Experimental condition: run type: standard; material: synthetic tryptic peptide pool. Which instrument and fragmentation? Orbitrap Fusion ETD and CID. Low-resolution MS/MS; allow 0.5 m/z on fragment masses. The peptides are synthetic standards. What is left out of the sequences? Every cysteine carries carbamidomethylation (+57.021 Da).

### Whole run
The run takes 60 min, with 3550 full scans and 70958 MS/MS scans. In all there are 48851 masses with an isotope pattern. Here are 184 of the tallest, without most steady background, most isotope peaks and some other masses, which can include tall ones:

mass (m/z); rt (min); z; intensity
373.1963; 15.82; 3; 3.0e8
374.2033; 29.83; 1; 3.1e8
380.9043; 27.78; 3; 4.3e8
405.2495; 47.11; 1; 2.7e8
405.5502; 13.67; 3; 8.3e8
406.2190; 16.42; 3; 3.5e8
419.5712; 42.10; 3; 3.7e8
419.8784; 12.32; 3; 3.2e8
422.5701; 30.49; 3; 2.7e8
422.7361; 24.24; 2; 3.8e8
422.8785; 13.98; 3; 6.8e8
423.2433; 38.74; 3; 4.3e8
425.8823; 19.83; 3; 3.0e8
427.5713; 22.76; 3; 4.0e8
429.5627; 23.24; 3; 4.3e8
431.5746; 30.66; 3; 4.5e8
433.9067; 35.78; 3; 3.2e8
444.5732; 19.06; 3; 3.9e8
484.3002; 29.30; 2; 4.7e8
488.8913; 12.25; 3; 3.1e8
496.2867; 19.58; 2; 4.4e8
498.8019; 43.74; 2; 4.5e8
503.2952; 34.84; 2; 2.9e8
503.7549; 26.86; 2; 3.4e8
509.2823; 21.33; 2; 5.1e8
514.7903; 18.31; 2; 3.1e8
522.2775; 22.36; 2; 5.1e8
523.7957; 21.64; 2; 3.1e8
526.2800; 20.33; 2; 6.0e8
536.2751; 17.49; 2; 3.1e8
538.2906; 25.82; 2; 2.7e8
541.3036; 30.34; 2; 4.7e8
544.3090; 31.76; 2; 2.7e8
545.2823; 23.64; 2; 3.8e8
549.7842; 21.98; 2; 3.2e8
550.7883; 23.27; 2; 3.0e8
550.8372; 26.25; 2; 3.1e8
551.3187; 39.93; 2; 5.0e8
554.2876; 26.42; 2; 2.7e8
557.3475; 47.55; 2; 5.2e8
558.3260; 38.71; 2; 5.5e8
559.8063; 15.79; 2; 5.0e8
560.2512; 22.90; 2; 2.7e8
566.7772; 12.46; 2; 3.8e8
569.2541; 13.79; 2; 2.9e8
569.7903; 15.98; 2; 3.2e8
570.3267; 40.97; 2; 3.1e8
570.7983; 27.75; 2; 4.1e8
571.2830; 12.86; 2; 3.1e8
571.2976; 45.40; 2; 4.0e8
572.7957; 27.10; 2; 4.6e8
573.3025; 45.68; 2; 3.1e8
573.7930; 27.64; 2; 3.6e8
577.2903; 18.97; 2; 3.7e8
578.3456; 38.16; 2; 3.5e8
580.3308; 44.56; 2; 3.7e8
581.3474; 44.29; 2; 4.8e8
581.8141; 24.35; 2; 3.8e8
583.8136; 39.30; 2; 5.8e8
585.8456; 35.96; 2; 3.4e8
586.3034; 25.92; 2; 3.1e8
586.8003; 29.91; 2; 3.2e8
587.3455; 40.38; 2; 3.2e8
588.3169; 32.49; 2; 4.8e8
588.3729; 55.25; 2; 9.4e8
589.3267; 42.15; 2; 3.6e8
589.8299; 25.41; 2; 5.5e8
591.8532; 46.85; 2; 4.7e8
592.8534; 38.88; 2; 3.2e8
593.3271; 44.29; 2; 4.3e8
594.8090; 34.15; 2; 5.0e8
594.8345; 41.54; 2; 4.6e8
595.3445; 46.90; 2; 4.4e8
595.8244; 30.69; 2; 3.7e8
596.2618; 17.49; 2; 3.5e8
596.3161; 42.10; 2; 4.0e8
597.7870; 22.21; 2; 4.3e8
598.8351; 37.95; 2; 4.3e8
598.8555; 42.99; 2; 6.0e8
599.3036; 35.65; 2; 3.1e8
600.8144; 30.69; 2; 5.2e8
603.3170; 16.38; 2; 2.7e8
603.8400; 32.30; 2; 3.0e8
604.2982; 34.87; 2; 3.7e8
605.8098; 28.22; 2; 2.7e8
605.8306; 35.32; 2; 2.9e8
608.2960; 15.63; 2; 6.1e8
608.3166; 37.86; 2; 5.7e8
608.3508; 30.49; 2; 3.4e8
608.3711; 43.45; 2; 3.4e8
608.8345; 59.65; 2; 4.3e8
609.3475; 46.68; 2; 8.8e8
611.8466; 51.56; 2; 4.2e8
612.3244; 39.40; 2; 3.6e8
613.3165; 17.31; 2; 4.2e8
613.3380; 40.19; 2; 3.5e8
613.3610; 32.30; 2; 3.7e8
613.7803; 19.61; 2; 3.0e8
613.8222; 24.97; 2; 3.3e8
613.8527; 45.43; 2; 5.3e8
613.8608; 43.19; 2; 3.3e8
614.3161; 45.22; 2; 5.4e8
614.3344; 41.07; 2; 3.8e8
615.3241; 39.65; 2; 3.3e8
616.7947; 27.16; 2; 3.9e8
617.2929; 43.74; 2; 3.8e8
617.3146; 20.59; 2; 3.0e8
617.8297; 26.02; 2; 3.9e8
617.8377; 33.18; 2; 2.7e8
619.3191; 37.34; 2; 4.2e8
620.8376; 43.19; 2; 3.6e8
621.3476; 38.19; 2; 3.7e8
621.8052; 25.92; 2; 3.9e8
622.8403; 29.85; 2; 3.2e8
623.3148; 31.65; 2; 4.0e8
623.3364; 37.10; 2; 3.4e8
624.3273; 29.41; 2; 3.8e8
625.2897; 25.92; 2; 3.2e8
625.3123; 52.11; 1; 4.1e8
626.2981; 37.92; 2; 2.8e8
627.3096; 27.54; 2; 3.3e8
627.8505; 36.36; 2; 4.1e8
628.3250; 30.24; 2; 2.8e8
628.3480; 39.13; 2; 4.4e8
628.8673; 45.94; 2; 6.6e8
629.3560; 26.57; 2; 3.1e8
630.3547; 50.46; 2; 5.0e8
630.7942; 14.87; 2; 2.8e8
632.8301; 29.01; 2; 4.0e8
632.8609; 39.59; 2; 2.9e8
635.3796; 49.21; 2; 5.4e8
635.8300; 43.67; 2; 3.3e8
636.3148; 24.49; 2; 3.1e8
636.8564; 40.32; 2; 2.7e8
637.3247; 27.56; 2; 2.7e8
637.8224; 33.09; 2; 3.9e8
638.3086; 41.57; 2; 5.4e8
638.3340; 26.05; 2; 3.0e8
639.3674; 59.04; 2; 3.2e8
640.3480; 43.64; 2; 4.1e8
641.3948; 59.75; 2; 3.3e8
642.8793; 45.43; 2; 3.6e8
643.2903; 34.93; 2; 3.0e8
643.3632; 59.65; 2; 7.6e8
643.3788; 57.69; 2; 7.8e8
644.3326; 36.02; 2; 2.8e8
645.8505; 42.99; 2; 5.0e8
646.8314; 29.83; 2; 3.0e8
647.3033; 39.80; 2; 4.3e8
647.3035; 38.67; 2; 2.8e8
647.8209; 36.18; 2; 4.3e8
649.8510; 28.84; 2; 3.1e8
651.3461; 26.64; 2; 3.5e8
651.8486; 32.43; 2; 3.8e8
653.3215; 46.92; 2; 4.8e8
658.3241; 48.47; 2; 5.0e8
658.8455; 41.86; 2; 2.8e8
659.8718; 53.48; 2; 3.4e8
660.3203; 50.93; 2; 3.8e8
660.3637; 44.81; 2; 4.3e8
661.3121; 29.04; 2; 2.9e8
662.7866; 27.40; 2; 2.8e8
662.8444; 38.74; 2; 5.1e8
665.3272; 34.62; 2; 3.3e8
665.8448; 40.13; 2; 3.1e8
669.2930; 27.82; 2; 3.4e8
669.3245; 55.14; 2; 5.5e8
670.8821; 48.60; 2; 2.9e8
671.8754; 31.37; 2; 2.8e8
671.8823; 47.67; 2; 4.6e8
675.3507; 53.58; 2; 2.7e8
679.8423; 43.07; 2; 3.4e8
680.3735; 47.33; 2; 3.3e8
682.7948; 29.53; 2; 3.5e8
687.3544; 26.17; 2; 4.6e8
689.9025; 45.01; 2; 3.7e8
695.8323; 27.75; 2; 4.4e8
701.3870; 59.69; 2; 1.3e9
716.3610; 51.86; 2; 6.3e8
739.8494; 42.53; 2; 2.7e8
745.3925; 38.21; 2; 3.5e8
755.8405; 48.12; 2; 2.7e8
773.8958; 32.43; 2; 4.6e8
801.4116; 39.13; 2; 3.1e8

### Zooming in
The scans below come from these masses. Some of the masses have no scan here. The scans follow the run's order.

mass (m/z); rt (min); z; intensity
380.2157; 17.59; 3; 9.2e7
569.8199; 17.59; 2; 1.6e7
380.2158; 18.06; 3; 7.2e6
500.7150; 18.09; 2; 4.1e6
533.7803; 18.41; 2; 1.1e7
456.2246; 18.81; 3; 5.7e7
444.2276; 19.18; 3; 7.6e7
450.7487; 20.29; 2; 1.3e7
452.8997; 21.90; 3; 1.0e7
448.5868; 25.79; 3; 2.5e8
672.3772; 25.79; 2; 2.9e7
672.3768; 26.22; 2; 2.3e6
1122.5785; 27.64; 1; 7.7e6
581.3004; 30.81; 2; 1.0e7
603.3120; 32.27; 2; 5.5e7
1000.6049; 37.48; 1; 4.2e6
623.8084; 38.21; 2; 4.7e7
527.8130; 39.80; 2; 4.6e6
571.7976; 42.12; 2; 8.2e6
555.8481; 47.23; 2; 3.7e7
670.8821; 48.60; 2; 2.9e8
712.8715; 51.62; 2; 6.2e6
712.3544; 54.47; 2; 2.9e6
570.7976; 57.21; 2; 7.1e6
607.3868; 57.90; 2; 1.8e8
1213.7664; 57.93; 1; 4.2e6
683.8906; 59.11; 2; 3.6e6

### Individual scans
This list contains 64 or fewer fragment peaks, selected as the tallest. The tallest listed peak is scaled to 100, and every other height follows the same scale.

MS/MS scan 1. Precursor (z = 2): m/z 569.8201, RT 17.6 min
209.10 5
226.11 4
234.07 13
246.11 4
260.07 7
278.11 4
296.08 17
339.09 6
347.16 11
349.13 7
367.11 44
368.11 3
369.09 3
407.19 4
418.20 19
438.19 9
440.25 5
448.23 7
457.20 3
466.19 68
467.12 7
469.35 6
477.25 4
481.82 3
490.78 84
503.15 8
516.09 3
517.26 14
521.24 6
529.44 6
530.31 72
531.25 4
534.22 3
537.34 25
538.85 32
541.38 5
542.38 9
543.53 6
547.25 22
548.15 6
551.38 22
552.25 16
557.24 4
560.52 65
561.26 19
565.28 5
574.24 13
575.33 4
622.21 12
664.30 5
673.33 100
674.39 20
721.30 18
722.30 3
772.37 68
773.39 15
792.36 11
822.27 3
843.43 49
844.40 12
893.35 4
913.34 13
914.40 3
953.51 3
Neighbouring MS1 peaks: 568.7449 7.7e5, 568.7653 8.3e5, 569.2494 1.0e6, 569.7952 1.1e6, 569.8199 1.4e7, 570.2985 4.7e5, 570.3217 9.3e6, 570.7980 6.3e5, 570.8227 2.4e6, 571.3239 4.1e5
Peptide call: GTHAVVGVATAR (firm)
Ions assigned:
673.33 y7
490.78 y10^2+
772.37 y8
466.19 b5
560.52 parent-H2O^2+
843.43 y9
367.11 b4
547.25 b6-H2O
674.39 y7 iso1
418.20 y4
721.30 b8
296.08 b3
773.39 y8 iso1
517.26 y5
574.24 y6
622.21 b7
844.40 y9 iso1
347.16 y3
792.36 b9
438.19 a5
467.12 b5 iso1
349.13 b4-H2O
448.23 b5-H2O
339.09 a4
548.15 b6-H2O iso1
541.38 y11^2+
565.28 b6
575.33 y6 iso1
278.11 b3-H2O
893.35 b10
246.11 y2
557.24 y6-NH3
722.30 b8 iso1
368.11 b4 iso1

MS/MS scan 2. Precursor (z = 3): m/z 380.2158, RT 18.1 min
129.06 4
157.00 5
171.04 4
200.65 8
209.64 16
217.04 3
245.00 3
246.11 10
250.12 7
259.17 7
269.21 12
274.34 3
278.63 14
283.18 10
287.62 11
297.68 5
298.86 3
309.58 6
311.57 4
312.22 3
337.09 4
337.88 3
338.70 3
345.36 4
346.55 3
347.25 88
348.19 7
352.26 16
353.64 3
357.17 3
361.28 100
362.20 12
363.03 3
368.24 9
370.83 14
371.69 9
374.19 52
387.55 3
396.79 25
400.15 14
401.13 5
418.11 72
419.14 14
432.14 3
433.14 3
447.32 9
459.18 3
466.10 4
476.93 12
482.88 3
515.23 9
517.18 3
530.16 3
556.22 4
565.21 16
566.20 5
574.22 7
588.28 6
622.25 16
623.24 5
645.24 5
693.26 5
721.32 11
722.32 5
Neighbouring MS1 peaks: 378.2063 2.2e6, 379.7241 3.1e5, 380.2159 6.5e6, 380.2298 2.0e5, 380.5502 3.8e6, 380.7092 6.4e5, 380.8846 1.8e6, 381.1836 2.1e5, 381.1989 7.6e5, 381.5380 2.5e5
Same neutral mass as scan 1, at another charge. Shared peaks include that scan's b6, b7, b8, y2, y3, y4, y5 and y6.
Peptide call: GTHAVVGVATAR (firm)
Ions assigned:
361.28 b8^2+
347.25 y3
418.11 y4
374.19 parent-H2O^3+
396.79 b9^2+
209.64 y4^2+
622.25 b7
565.21 b6
352.26 b8-H2O^2+
278.63 y6-H2O^2+
419.14 y4 iso1
400.15 y4-H2O
721.32 b8
287.62 y6^2+
246.11 y2
283.18 b6^2+
447.32 b10^2+
574.22 y6
623.24 b7 iso1
157.00 y1-H2O
722.32 b8 iso1
566.20 b6 iso1
337.09 y7^2+
311.57 b7^2+
466.10 b5
517.18 y5

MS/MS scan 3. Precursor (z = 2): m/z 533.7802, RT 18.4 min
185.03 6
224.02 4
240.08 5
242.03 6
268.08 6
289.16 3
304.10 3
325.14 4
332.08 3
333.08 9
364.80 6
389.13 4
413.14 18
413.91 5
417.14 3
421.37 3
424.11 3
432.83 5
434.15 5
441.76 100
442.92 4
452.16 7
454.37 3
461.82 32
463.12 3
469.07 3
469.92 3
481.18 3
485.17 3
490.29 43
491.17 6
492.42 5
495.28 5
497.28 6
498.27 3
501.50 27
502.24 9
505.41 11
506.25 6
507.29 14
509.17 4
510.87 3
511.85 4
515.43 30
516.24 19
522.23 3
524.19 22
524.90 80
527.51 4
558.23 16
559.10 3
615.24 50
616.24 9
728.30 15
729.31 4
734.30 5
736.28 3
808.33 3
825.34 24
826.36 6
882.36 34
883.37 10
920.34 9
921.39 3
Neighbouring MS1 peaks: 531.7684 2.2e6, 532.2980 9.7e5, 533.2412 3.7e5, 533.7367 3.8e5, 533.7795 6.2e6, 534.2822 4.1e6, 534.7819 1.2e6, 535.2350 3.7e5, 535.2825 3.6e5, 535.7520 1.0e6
Peptide call: SPGPLGPQGEK (firm)
Ions assigned:
441.76 y9^2+
524.90 parent-H2O^2+
615.24 y6
490.29 y10^2+
882.36 y9
825.34 y8
413.14 y8^2+
558.23 y5
728.30 y7
883.37 y9 iso1
616.24 y6 iso1
920.34 b10
333.08 y3
452.16 b5
242.03 b3
185.03 b2
826.36 y8 iso1
734.30 b8
434.15 b5-H2O
224.02 b3-H2O
509.17 b6
729.31 y7 iso1
559.10 y5 iso1
808.33 y8-NH3
921.39 b10 iso1

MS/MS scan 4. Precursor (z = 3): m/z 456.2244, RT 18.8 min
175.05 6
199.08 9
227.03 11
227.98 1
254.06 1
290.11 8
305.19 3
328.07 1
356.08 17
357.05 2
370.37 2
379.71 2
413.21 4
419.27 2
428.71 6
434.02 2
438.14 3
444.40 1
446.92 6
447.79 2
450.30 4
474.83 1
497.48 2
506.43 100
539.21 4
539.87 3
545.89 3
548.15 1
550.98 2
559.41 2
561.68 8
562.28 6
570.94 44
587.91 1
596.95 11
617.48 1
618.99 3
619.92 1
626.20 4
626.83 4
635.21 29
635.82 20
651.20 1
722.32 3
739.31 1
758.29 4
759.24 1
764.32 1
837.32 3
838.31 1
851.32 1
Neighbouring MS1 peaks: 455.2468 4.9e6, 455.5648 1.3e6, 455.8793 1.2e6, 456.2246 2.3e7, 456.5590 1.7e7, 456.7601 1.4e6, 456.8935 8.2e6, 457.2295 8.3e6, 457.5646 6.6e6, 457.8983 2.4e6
Peptide call: PEEPRPLEEDR (firm)
Ions assigned:
506.43 y8^2+
570.94 y9^2+
635.21 y10^2+
356.08 b3
596.95 b10^2+
227.03 b2
199.08 a2
561.68 y9-H2O^2+
290.11 y2
175.05 y1
539.21 b9^2+
626.20 y10-H2O^2+
758.29 y6
305.19 b5^2+
419.27 y3
357.05 b3 iso1
759.24 y6 iso1

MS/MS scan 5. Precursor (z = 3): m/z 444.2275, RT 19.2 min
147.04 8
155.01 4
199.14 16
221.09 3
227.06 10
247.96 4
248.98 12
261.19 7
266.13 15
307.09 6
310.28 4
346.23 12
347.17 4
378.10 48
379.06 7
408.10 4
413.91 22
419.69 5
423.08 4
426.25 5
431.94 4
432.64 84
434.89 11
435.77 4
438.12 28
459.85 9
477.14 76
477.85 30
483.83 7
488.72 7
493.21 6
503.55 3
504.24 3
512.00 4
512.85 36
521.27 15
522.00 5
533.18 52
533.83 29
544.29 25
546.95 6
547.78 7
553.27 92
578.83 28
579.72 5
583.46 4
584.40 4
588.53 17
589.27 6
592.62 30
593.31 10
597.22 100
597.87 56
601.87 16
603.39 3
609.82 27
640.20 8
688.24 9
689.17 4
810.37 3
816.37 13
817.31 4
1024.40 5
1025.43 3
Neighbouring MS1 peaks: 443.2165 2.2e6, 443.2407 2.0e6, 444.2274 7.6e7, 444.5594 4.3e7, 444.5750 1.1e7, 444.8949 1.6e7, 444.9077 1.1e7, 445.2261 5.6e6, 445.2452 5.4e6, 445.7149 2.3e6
Peptide call: HQVRVAFDACK (firm)
Ions assigned:
597.22 y10^2+
477.14 b8^2+
533.18 y9^2+
378.10 y3
512.85 b9^2+
592.62 b10^2+
588.53 y10-H2O^2+
521.27 b4
266.13 b2
248.98 b2-NH3
346.23 b6^2+
147.04 y1
640.20 y5
261.19 b4^2+
379.06 y3 iso1
483.83 y8^2+
493.21 y4
307.09 y2
1024.40 b9
419.69 b7^2+
810.37 y7
1025.43 b9 iso1

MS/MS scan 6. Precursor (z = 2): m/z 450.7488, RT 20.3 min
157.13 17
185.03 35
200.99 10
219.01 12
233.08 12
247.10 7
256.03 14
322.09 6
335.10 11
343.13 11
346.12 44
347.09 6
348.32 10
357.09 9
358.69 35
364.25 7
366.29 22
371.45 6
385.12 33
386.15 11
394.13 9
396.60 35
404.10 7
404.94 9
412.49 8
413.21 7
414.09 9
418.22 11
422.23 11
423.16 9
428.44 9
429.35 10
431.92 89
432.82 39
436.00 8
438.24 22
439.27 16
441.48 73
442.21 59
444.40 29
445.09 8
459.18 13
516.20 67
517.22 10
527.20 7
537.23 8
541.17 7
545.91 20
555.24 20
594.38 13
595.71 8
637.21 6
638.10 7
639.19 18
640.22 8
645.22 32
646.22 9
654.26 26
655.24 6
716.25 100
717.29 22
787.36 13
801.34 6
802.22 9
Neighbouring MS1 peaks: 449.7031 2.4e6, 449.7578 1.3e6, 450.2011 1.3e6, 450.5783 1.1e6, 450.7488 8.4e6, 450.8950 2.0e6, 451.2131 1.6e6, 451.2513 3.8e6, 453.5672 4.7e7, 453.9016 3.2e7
Peptide call: LAAEGLGNR (firm)
Ions assigned:
716.25 y7
441.48 parent-H2O^2+
516.20 y5
346.12 y3
358.69 y7^2+
185.03 b2
385.12 b4
645.22 y6
717.29 y7 iso1
555.24 b6
157.13 a2
256.03 b3
459.18 y4
787.36 y8
386.15 b4 iso1
517.22 y5 iso1
646.22 y6 iso1
394.13 y8^2+
357.09 a4
537.23 b6-H2O
527.20 a6

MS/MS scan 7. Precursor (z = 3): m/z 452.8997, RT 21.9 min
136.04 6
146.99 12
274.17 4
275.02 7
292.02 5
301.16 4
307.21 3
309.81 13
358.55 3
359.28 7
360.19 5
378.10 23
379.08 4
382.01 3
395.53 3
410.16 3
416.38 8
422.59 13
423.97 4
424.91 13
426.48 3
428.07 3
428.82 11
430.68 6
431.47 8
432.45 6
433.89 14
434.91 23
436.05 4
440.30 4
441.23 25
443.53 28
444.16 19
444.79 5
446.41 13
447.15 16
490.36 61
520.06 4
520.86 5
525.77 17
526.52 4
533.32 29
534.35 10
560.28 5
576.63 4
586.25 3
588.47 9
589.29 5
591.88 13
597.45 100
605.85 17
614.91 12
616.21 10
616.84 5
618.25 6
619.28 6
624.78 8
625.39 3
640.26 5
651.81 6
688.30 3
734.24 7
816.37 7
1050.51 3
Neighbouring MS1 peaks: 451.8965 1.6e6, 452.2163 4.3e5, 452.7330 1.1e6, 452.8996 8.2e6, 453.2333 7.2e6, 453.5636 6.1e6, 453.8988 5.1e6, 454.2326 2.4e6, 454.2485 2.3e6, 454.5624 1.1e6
Relative to scan 5, the neutral mass is about 26.02 Da heavier. Shared peaks include scan 5's y1, y2, y3, y5, y9^2+ and y10^2+. Moved by the same mass, divided by the ion's charge: that scan's b2 to 292.02, b6^2+ to 359.28, b8^2+ to 490.36, b9 to 1050.51, b9^2+ to 525.77.
Peptide call: [Delta:H(2)C(2)]-HQVRVAFDACK (good)
Ions assigned:
597.45 y10^2+
490.36 b8^2+
533.32 y9^2+
378.10 y3
605.85 b10^2+
525.77 b9^2+
447.15 parent-H2O^3+
146.99 y1
588.47 y10-H2O^2+
359.28 b6^2+
136.04 a1
640.26 y5
292.02 b2
379.08 y3 iso1
1050.51 b9
307.21 y2

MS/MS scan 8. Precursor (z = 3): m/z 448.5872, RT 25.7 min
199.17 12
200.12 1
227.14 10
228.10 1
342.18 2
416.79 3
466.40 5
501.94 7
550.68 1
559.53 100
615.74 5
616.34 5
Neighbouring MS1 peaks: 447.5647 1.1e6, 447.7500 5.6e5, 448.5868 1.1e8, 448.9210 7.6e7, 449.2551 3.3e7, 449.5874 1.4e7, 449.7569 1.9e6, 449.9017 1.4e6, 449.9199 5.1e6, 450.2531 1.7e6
Peptide call: LLDAVKQCQIR (firm)
Ions assigned:
559.53 y9^2+
199.17 a2
227.14 b2
501.94 y8^2+
615.74 y10^2+
466.40 y7^2+
416.79 y6^2+
342.18 b3

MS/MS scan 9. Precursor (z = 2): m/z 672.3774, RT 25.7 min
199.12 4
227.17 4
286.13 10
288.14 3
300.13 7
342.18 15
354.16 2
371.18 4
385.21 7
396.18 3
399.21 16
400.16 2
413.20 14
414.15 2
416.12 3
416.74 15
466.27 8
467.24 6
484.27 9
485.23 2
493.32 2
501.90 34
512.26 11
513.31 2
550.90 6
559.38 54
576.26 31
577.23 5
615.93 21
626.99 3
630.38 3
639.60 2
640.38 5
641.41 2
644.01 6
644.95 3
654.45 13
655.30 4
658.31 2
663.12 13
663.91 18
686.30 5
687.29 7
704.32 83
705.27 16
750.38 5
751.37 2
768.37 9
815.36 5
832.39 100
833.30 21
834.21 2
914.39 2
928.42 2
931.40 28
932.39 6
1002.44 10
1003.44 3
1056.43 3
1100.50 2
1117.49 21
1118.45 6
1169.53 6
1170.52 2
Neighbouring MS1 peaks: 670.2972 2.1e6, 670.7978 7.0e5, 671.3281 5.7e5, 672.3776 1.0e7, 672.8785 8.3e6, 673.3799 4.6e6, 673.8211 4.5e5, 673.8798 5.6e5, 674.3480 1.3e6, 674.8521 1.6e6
The same neutral mass as scan 8, at another charge and at about the same time. Shared peaks include that scan's b2, b3, y6^2+, y7^2+, y8^2+, y9^2+ and y10^2+.
Peptide call: LLDAVKQCQIR (firm)
Ions assigned:
832.39 y6
704.32 y5
559.38 y9^2+
501.90 y8^2+
576.26 y4
931.40 y7
615.93 y10^2+
833.30 y6 iso1
1117.49 y9
705.27 y5 iso1
399.21 y3-NH3
342.18 b3
416.74 y6^2+
413.20 b4
663.12 parent-H2O^2+
512.26 b5
1002.44 y8
484.27 a5
768.37 b7
466.27 y7^2+
687.29 y5-NH3
385.21 a4
1169.53 b10
932.39 y7 iso1
1118.45 y9 iso1
577.23 y4 iso1
640.38 b6
815.36 y6-NH3
686.30 y5-H2O
750.38 b7-H2O
227.17 b2
199.12 a2
416.12 y3
288.14 y2
1003.44 y8 iso1
1056.43 b9
396.18 b4-NH3
513.31 b5 iso1
400.16 y3-NH3 iso1
1100.50 y9-NH3
414.15 b4 iso1
641.41 b6 iso1
914.39 y7-NH3
928.42 b8
1170.52 b10 iso1

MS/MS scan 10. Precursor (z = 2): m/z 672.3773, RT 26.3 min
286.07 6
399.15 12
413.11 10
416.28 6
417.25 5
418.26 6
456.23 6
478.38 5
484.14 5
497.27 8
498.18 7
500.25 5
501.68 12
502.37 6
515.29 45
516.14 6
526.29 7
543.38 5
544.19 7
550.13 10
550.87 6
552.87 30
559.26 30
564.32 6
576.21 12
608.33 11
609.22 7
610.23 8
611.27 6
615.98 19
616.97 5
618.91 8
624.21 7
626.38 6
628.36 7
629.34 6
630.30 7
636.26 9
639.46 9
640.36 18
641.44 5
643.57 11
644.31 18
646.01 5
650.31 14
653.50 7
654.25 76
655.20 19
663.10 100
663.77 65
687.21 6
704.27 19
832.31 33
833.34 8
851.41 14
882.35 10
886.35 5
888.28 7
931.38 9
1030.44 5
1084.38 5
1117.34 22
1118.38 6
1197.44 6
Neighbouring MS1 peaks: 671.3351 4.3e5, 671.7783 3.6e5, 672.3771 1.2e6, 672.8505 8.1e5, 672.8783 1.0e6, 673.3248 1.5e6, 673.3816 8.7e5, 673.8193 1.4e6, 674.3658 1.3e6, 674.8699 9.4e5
Same precursor as scan 9. The peaks in common include that scan's y4, y5, y6, y7, y8^2+, y9, y9^2+ and y10^2+.
Peptide call: LLDAVKQCQIR (firm)
Ions assigned:
663.10 parent-H2O^2+
832.31 y6
559.26 y9^2+
1117.34 y9
704.27 y5
615.98 y10^2+
640.36 b6
576.21 y4
399.15 y3-NH3
501.68 y8^2+
413.11 b4
931.38 y7
833.34 y6 iso1
1118.38 y9 iso1
416.28 y3
687.21 y5-NH3
641.44 b6 iso1

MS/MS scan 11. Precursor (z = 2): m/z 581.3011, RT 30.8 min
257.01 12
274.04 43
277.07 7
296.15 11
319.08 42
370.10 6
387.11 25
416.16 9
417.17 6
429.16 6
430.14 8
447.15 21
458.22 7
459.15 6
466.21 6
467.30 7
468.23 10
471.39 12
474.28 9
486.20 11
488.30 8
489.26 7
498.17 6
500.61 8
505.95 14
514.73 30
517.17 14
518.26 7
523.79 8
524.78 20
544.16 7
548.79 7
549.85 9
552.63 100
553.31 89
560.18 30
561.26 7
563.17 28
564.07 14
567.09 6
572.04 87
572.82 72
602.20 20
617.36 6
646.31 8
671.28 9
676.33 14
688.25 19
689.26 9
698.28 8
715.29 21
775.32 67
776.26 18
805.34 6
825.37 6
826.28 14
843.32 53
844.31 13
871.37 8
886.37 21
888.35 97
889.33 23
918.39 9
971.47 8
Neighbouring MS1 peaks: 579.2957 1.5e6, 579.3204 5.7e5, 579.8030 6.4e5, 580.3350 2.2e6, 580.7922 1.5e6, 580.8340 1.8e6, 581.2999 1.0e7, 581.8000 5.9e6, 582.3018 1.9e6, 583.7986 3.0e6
Peptide call: LCLSQLQKGD (firm)
Ions assigned:
888.35 y8
572.04 parent-H2O^2+
775.32 y7
843.32 b7
274.04 b2
319.08 y3
560.18 y5
514.73 b9^2+
387.11 b3
889.33 y8 iso1
715.29 b6
447.15 y4
602.20 b5
524.78 y9^2+
688.25 y6
776.26 y7 iso1
826.28 b7-NH3
844.31 b7 iso1
486.20 b8^2+
474.28 b4
689.26 y6 iso1
671.28 y6-NH3
430.14 y4-NH3
971.47 b8
871.37 y8-NH3
698.28 b6-NH3
561.26 y5 iso1
370.10 b3-NH3
825.37 b7-H2O
429.16 y4-H2O

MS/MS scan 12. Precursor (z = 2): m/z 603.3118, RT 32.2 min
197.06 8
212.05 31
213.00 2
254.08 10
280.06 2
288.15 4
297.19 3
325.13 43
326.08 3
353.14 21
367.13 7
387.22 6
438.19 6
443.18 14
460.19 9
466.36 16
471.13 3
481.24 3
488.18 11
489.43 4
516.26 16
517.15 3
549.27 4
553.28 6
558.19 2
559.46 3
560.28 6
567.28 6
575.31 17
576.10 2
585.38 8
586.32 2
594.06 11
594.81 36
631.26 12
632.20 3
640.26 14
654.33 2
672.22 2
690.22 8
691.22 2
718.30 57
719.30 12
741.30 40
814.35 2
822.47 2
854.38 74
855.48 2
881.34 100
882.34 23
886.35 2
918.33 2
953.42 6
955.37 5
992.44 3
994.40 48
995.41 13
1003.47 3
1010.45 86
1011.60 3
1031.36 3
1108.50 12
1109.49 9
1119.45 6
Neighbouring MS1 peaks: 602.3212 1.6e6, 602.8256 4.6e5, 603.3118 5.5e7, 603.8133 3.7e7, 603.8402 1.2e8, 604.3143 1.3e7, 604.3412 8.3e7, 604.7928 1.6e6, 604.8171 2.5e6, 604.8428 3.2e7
Peptide call: PNIYSDEVLR (firm)
Ions assigned:
881.34 y7
718.30 y6
994.40 y8
325.13 b3
212.05 b2
882.34 y7 iso1
575.31 b5
516.26 y4
995.41 y8 iso1
631.26 y5
1108.50 y9
719.30 y6 iso1
488.18 b4
594.06 parent-H2O^2+
1109.49 y9 iso1
460.19 a4
690.22 b6
387.22 y3
288.15 y2
471.13 b4-NH3
1003.47 a9
297.19 a3
1031.36 b9
632.20 y5 iso1
517.15 y4 iso1
558.19 b5-NH3
918.33 b8
691.22 b6 iso1
672.22 b6-H2O

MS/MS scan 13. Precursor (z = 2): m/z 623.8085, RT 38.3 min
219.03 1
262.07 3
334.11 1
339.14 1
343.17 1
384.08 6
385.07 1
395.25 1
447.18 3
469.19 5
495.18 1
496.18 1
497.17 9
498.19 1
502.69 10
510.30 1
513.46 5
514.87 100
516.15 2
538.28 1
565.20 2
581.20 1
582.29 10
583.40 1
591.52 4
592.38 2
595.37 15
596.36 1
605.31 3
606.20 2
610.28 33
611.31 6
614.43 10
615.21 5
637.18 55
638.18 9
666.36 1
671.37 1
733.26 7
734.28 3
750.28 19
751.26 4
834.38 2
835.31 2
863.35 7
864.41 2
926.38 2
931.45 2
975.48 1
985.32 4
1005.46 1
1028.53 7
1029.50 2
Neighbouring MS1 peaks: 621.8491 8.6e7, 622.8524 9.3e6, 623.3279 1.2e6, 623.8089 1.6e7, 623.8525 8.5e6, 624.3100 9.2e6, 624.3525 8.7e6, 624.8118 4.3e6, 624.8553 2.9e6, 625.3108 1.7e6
Peptide call: YGYLLPYDSR (firm)
Ions assigned:
637.18 y5
610.28 b5
750.28 y6
614.43 parent-H2O^2+
582.29 a5
497.17 b4
638.18 y5 iso1
863.35 y7
733.26 y6-NH3
384.08 b3
611.31 b5 iso1
469.19 a4
985.32 b8
751.26 y6 iso1
734.28 y6-NH3 iso1
262.07 y2
864.41 y7 iso1
498.19 b4 iso1
385.07 b3 iso1

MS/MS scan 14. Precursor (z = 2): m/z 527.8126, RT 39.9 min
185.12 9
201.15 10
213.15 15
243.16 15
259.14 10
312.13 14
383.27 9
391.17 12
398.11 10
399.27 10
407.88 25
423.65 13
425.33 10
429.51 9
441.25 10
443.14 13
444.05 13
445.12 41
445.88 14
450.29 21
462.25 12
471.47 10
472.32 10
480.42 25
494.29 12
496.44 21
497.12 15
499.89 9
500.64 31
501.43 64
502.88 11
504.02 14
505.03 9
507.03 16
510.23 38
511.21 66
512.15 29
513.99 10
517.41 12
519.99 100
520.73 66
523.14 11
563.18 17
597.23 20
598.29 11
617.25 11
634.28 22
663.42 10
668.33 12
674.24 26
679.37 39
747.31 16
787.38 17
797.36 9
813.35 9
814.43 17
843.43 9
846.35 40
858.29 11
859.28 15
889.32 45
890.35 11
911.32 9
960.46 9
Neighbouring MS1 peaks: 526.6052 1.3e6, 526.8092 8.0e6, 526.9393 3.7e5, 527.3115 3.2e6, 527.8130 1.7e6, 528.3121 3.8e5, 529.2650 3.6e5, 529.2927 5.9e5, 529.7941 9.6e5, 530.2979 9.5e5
Peptide call: no confident match

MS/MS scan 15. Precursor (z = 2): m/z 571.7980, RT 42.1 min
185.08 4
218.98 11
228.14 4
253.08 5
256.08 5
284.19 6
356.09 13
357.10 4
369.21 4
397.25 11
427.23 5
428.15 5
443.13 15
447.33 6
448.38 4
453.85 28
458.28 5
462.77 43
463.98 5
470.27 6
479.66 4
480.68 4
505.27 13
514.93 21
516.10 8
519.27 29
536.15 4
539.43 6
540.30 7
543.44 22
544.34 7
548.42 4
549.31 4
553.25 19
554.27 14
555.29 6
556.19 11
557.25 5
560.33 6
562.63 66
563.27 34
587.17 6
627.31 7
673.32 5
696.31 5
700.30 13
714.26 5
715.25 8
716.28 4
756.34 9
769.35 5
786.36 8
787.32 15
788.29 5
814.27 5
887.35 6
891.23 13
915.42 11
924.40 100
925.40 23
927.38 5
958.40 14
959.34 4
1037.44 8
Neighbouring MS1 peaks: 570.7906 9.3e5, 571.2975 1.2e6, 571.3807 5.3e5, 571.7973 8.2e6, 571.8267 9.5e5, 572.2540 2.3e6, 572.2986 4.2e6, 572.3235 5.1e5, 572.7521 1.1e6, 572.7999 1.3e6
Peptide call: ALAMEALSHLS (firm)
Ions assigned:
924.40 b9
562.63 parent-H2O^2+
462.77 b9^2+
519.27 b10^2+
925.40 b9 iso1
787.32 b8
443.13 y4
958.40 y9
356.09 y3
700.30 b7
218.98 y2
556.19 y5
756.34 y7
1037.44 b10
627.31 y6
887.35 y8
587.17 b6
256.08 b3
557.25 y5 iso1
788.29 b8 iso1
769.35 b8-H2O
228.14 a3
536.15 y10^2+
185.08 b2
369.21 b4-H2O
959.34 y9 iso1
357.10 y3 iso1
479.66 y9^2+

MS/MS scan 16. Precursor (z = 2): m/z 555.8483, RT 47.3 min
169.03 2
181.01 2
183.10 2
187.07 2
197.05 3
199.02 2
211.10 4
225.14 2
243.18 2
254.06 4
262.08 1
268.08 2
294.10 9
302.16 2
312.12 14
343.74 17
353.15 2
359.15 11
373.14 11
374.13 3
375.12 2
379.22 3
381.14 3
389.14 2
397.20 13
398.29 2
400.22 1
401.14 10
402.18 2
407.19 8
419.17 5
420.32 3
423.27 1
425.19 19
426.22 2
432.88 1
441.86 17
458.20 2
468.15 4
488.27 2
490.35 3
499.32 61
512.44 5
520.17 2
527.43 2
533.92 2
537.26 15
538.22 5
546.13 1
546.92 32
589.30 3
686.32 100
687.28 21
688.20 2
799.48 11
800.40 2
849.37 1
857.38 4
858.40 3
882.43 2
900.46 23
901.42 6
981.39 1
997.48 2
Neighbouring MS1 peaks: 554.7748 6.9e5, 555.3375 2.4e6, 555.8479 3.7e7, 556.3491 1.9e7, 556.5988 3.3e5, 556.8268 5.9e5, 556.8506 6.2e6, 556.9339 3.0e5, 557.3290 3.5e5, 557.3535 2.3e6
Peptide call: LPTLPTLLSR (firm)
Ions assigned:
686.32 y6
499.32 y9^2+
546.92 parent-H2O^2+
900.46 y8
687.28 y6 iso1
425.19 b4
343.74 y6^2+
441.86 y8-H2O^2+
312.12 b3
397.20 a4
799.48 y7
294.10 b3-H2O
407.19 b4-H2O
901.42 y8 iso1
211.10 b2
589.30 y5
426.22 b4 iso1
183.10 a2
800.40 y7 iso1
997.48 y9
375.12 y3
488.27 y4
262.08 y2

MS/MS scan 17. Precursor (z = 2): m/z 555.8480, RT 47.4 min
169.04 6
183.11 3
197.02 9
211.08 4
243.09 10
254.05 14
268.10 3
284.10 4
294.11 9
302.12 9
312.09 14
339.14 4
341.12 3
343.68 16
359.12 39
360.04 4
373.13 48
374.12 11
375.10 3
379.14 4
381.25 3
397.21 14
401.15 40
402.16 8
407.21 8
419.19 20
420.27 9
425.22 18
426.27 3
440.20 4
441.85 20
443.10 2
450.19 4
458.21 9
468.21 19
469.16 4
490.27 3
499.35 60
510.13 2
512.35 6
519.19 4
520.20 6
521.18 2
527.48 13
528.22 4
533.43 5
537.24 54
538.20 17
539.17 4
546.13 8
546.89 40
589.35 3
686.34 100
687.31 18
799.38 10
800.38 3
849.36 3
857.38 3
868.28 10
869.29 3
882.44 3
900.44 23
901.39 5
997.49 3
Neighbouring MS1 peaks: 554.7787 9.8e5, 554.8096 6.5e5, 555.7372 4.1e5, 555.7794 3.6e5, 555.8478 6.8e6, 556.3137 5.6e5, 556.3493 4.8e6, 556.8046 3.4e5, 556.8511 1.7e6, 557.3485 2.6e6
The same precursor as scan 16 and at about the same time. Shared peaks include that scan's b4, y5, y6, y6^2+, y7, y8, y9 and y9^2+.
Peptide call: LPTLPTLLSR (firm)
Ions assigned:
686.34 y6
499.35 y9^2+
546.89 parent-H2O^2+
900.44 y8
441.85 y8-H2O^2+
425.22 b4
687.31 y6 iso1
343.68 y6^2+
397.21 a4
312.09 b3
799.38 y7
294.11 b3-H2O
407.21 b4-H2O
901.39 y8 iso1
211.08 b2
284.10 a3
589.35 y5
426.27 b4 iso1
997.49 y9
849.36 b8
800.38 y7 iso1
882.44 y8-H2O
183.11 a2

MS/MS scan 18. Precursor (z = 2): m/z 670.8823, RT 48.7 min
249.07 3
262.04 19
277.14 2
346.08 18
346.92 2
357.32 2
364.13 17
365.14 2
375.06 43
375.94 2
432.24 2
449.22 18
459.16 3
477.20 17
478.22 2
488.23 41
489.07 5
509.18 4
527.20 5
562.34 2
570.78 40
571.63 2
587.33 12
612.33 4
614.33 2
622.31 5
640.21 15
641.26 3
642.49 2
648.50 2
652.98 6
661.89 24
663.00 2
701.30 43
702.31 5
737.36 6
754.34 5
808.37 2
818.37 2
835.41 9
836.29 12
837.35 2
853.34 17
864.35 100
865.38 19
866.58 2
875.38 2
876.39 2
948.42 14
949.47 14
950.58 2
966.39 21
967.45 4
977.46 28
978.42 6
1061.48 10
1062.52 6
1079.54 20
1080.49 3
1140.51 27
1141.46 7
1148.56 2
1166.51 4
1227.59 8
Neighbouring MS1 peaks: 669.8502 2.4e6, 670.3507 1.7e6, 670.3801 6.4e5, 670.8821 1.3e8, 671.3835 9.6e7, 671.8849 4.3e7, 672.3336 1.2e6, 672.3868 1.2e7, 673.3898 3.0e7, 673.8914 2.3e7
Peptide call: ISYLYNVLLSR (firm)
Ions assigned:
864.35 y7
375.06 y3
701.30 y6
488.23 y4
570.78 y9^2+
977.46 y8
1140.51 y9
661.89 parent-H2O^2+
966.39 b8
1079.54 b9
865.38 y7 iso1
262.04 y2
449.22 a4
346.08 b3-H2O
853.34 b7
364.13 b3
477.20 b4
640.21 b5
948.42 b8-H2O
587.33 y5
836.29 b7-NH3
1061.48 b9-H2O
835.41 b7-H2O
1227.59 y10
1141.46 y9 iso1
978.42 y8 iso1
737.36 b6-NH3
622.31 b5-H2O
702.31 y6 iso1
489.07 y4 iso1
754.34 b6
612.33 a5
967.45 b8 iso1
1166.51 b10
641.26 b5 iso1
459.16 b4-H2O
1080.49 b9 iso1
614.33 y10^2+
375.94 y3 iso1
1148.56 b10-H2O
365.14 b3 iso1
837.35 b7-NH3 iso1
478.22 b4 iso1

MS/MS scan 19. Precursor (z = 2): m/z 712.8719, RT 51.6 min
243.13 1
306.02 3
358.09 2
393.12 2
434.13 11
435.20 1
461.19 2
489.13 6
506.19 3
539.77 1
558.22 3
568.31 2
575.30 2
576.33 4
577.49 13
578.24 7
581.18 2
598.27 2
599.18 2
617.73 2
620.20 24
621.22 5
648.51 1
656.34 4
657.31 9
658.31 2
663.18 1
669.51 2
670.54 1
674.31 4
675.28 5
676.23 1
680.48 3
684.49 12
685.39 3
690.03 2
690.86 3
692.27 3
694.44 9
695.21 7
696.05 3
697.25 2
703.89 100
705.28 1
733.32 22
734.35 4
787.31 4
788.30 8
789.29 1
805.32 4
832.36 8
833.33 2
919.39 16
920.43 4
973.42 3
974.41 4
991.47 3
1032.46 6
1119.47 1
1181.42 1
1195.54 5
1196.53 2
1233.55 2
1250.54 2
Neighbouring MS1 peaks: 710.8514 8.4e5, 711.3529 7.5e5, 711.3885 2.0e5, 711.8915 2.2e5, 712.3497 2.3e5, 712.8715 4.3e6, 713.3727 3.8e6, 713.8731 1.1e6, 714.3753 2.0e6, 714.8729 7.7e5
Peptide call: QTYLSVLWQMR (firm)
Ions assigned:
703.89 parent-H2O^2+
620.20 y4
733.32 y5
919.39 y7
434.13 y3
832.36 y6
788.30 b7-NH3
489.13 b4-NH3
1032.46 y8
675.28 b6-NH3
1195.54 y9
621.22 y4 iso1
805.32 b7
974.41 b8-NH3
787.31 b7-H2O
920.43 y7 iso1
576.33 b5-NH3
734.35 y5 iso1
674.31 b6-H2O
306.02 y2
506.19 b4
991.47 b8
692.27 b6
973.42 b8-H2O
1250.54 b10
833.33 y6 iso1
393.12 b3
1196.53 y9 iso1
676.23 b6-NH3 iso1
435.20 y3 iso1
789.29 b7-NH3 iso1
1119.47 b9

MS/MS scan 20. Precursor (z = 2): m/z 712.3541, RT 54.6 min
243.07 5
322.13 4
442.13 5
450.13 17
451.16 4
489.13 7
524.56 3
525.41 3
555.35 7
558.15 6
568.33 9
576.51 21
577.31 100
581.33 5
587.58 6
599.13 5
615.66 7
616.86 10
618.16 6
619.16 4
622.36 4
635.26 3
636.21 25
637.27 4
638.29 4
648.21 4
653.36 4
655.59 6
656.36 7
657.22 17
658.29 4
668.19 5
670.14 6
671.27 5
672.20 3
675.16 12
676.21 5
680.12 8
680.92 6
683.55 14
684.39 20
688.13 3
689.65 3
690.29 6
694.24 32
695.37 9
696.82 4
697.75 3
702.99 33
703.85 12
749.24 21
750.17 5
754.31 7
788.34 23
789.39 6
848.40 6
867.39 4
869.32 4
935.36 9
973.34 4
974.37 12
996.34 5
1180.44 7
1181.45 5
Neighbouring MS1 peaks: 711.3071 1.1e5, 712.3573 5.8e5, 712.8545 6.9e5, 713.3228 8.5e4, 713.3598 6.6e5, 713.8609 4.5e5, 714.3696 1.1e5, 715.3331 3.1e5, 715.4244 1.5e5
Peptide call: [Gln->pyro-Glu]-QTYLSVLWQM[Oxidation]R (firm)
Ions assigned:
702.99 parent-H2O^2+
636.21 y4
788.34 b7
749.24 y5
657.22 b6-H2O
450.13 y3
974.37 b8
675.16 b6
935.36 y7
489.13 b4
789.39 b7 iso1
618.16 y4-H2O
848.40 y6
558.15 b5-H2O
750.17 y5 iso1
676.21 b6 iso1
637.27 y4 iso1
322.13 y2
451.16 y3 iso1

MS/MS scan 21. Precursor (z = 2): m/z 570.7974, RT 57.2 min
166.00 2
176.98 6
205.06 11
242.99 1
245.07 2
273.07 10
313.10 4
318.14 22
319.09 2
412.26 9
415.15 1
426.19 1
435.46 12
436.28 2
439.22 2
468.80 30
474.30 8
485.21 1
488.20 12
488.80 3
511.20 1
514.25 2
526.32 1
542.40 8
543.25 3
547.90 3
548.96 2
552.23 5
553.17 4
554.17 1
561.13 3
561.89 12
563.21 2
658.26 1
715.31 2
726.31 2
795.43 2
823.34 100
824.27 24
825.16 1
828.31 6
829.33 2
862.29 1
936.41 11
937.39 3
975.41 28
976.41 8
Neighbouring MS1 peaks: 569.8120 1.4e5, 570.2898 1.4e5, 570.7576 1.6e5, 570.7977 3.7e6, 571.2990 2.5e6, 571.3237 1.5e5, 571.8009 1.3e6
Peptide call: GFLPYHIFF (firm)
Ions assigned:
823.34 y6
468.80 y7^2+
975.41 b8
824.27 y6 iso1
318.14 b3
561.89 parent-H2O^2+
488.20 b8^2+
936.41 y7
205.06 b2
412.26 y6^2+
976.41 b8 iso1
542.40 y8^2+
176.98 a2
828.31 b7
313.10 y2
937.39 y7 iso1
166.00 y1
715.31 b6
829.33 b7 iso1
426.19 y3
415.15 b4

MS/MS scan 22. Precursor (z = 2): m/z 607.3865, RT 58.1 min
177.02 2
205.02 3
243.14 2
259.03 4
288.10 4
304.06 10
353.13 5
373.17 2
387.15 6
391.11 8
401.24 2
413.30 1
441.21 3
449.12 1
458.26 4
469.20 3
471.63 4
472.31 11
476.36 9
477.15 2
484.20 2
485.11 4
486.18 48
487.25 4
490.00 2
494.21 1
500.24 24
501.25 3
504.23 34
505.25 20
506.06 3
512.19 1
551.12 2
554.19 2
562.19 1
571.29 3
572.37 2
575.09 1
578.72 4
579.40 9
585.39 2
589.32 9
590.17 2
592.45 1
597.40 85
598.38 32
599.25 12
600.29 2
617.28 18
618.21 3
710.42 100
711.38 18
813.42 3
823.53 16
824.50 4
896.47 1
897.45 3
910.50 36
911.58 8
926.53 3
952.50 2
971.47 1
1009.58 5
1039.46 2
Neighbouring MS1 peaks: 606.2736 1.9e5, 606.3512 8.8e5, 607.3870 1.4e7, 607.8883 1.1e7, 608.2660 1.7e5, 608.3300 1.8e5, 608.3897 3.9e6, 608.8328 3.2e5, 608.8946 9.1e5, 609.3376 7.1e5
Peptide call: GFVSILPVILR (firm)
Ions assigned:
710.42 y6
597.40 y5
486.18 b5-H2O
910.50 y8
504.23 b5
500.24 y4
617.28 b6
711.38 y6 iso1
823.53 y7
304.06 b3
589.32 a6
391.11 b4
911.58 y8 iso1
1009.58 y9
487.25 b5-H2O iso1
578.72 y10^2+
824.50 y7 iso1
288.10 y2
205.02 b2
501.25 y4 iso1
618.21 b6 iso1
926.53 b9
813.42 b8
1039.46 b10
401.24 y3

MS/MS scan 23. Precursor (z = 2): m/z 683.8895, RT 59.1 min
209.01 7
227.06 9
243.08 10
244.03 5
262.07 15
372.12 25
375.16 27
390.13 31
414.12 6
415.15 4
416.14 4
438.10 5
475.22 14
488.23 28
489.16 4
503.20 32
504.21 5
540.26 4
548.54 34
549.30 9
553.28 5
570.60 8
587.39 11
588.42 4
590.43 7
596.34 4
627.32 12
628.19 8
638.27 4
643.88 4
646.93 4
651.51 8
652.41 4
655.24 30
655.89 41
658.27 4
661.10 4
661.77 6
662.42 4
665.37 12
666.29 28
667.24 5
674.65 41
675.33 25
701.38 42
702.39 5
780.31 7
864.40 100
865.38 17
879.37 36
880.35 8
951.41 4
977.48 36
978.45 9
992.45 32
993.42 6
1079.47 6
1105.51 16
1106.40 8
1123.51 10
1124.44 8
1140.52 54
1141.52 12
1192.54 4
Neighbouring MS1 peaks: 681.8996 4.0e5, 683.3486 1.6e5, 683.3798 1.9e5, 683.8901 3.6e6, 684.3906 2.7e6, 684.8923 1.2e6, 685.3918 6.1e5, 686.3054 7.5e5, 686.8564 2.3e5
Compared with scan 18, the neutral mass is about 26.01 Da heavier. Shared peaks include scan 18's y2, y3, y4, y5, y6, y7, y8 and y9. Moved by the same mass: scan 18's b3 to 390.13, b4 to 503.20, b5 to 666.29, b6 to 780.31, b7 to 879.37.
Peptide call: [Delta:H(2)C(2)]-ISYLYNVLLSR (good)
Ions assigned:
864.40 y7
1140.52 y9
701.38 y6
674.65 parent-H2O^2+
879.37 b7
977.48 y8
992.45 b8
503.20 b4
390.13 b3
666.29 b5
488.23 y4
375.16 y3
372.12 b3-H2O
865.38 y7 iso1
1105.51 b9
262.07 y2
475.22 a4
1141.52 y9 iso1
587.39 y5
1123.51 y9-NH3
227.06 b2
978.45 y8 iso1
880.35 b7 iso1
1124.44 y9-NH3 iso1
1106.40 b9 iso1
780.31 b6
209.01 b2-H2O
993.42 b8 iso1
702.39 y6 iso1
667.24 b5 iso1
504.21 b4 iso1
638.27 a5
588.42 y5 iso1
1192.54 b10
489.16 y4 iso1

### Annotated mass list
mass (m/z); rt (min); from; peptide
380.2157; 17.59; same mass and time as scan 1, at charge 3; GTHAVVGVATAR
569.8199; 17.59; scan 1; GTHAVVGVATAR
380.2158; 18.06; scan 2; GTHAVVGVATAR
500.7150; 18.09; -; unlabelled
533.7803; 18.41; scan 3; SPGPLGPQGEK
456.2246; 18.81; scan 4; PEEPRPLEEDR
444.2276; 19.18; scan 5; HQVRVAFDACK
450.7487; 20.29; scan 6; LAAEGLGNR
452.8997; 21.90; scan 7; [Delta:H(2)C(2)]-HQVRVAFDACK
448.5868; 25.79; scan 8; LLDAVKQCQIR
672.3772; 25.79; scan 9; LLDAVKQCQIR
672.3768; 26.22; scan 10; LLDAVKQCQIR
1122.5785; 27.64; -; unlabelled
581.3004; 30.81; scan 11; LCLSQLQKGD
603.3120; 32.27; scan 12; PNIYSDEVLR
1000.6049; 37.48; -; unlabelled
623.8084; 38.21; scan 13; YGYLLPYDSR
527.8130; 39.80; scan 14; unlabelled
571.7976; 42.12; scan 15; ALAMEALSHLS
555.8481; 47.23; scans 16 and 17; LPTLPTLLSR
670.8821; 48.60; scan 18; ISYLYNVLLSR
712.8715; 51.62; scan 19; QTYLSVLWQMR
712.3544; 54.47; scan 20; [Gln->pyro-Glu]-QTYLSVLWQM[Oxidation]R
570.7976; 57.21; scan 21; GFLPYHIFF
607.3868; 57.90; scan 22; GFVSILPVILR
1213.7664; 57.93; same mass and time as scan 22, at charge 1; GFVSILPVILR
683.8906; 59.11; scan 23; [Delta:H(2)C(2)]-ISYLYNVLLSR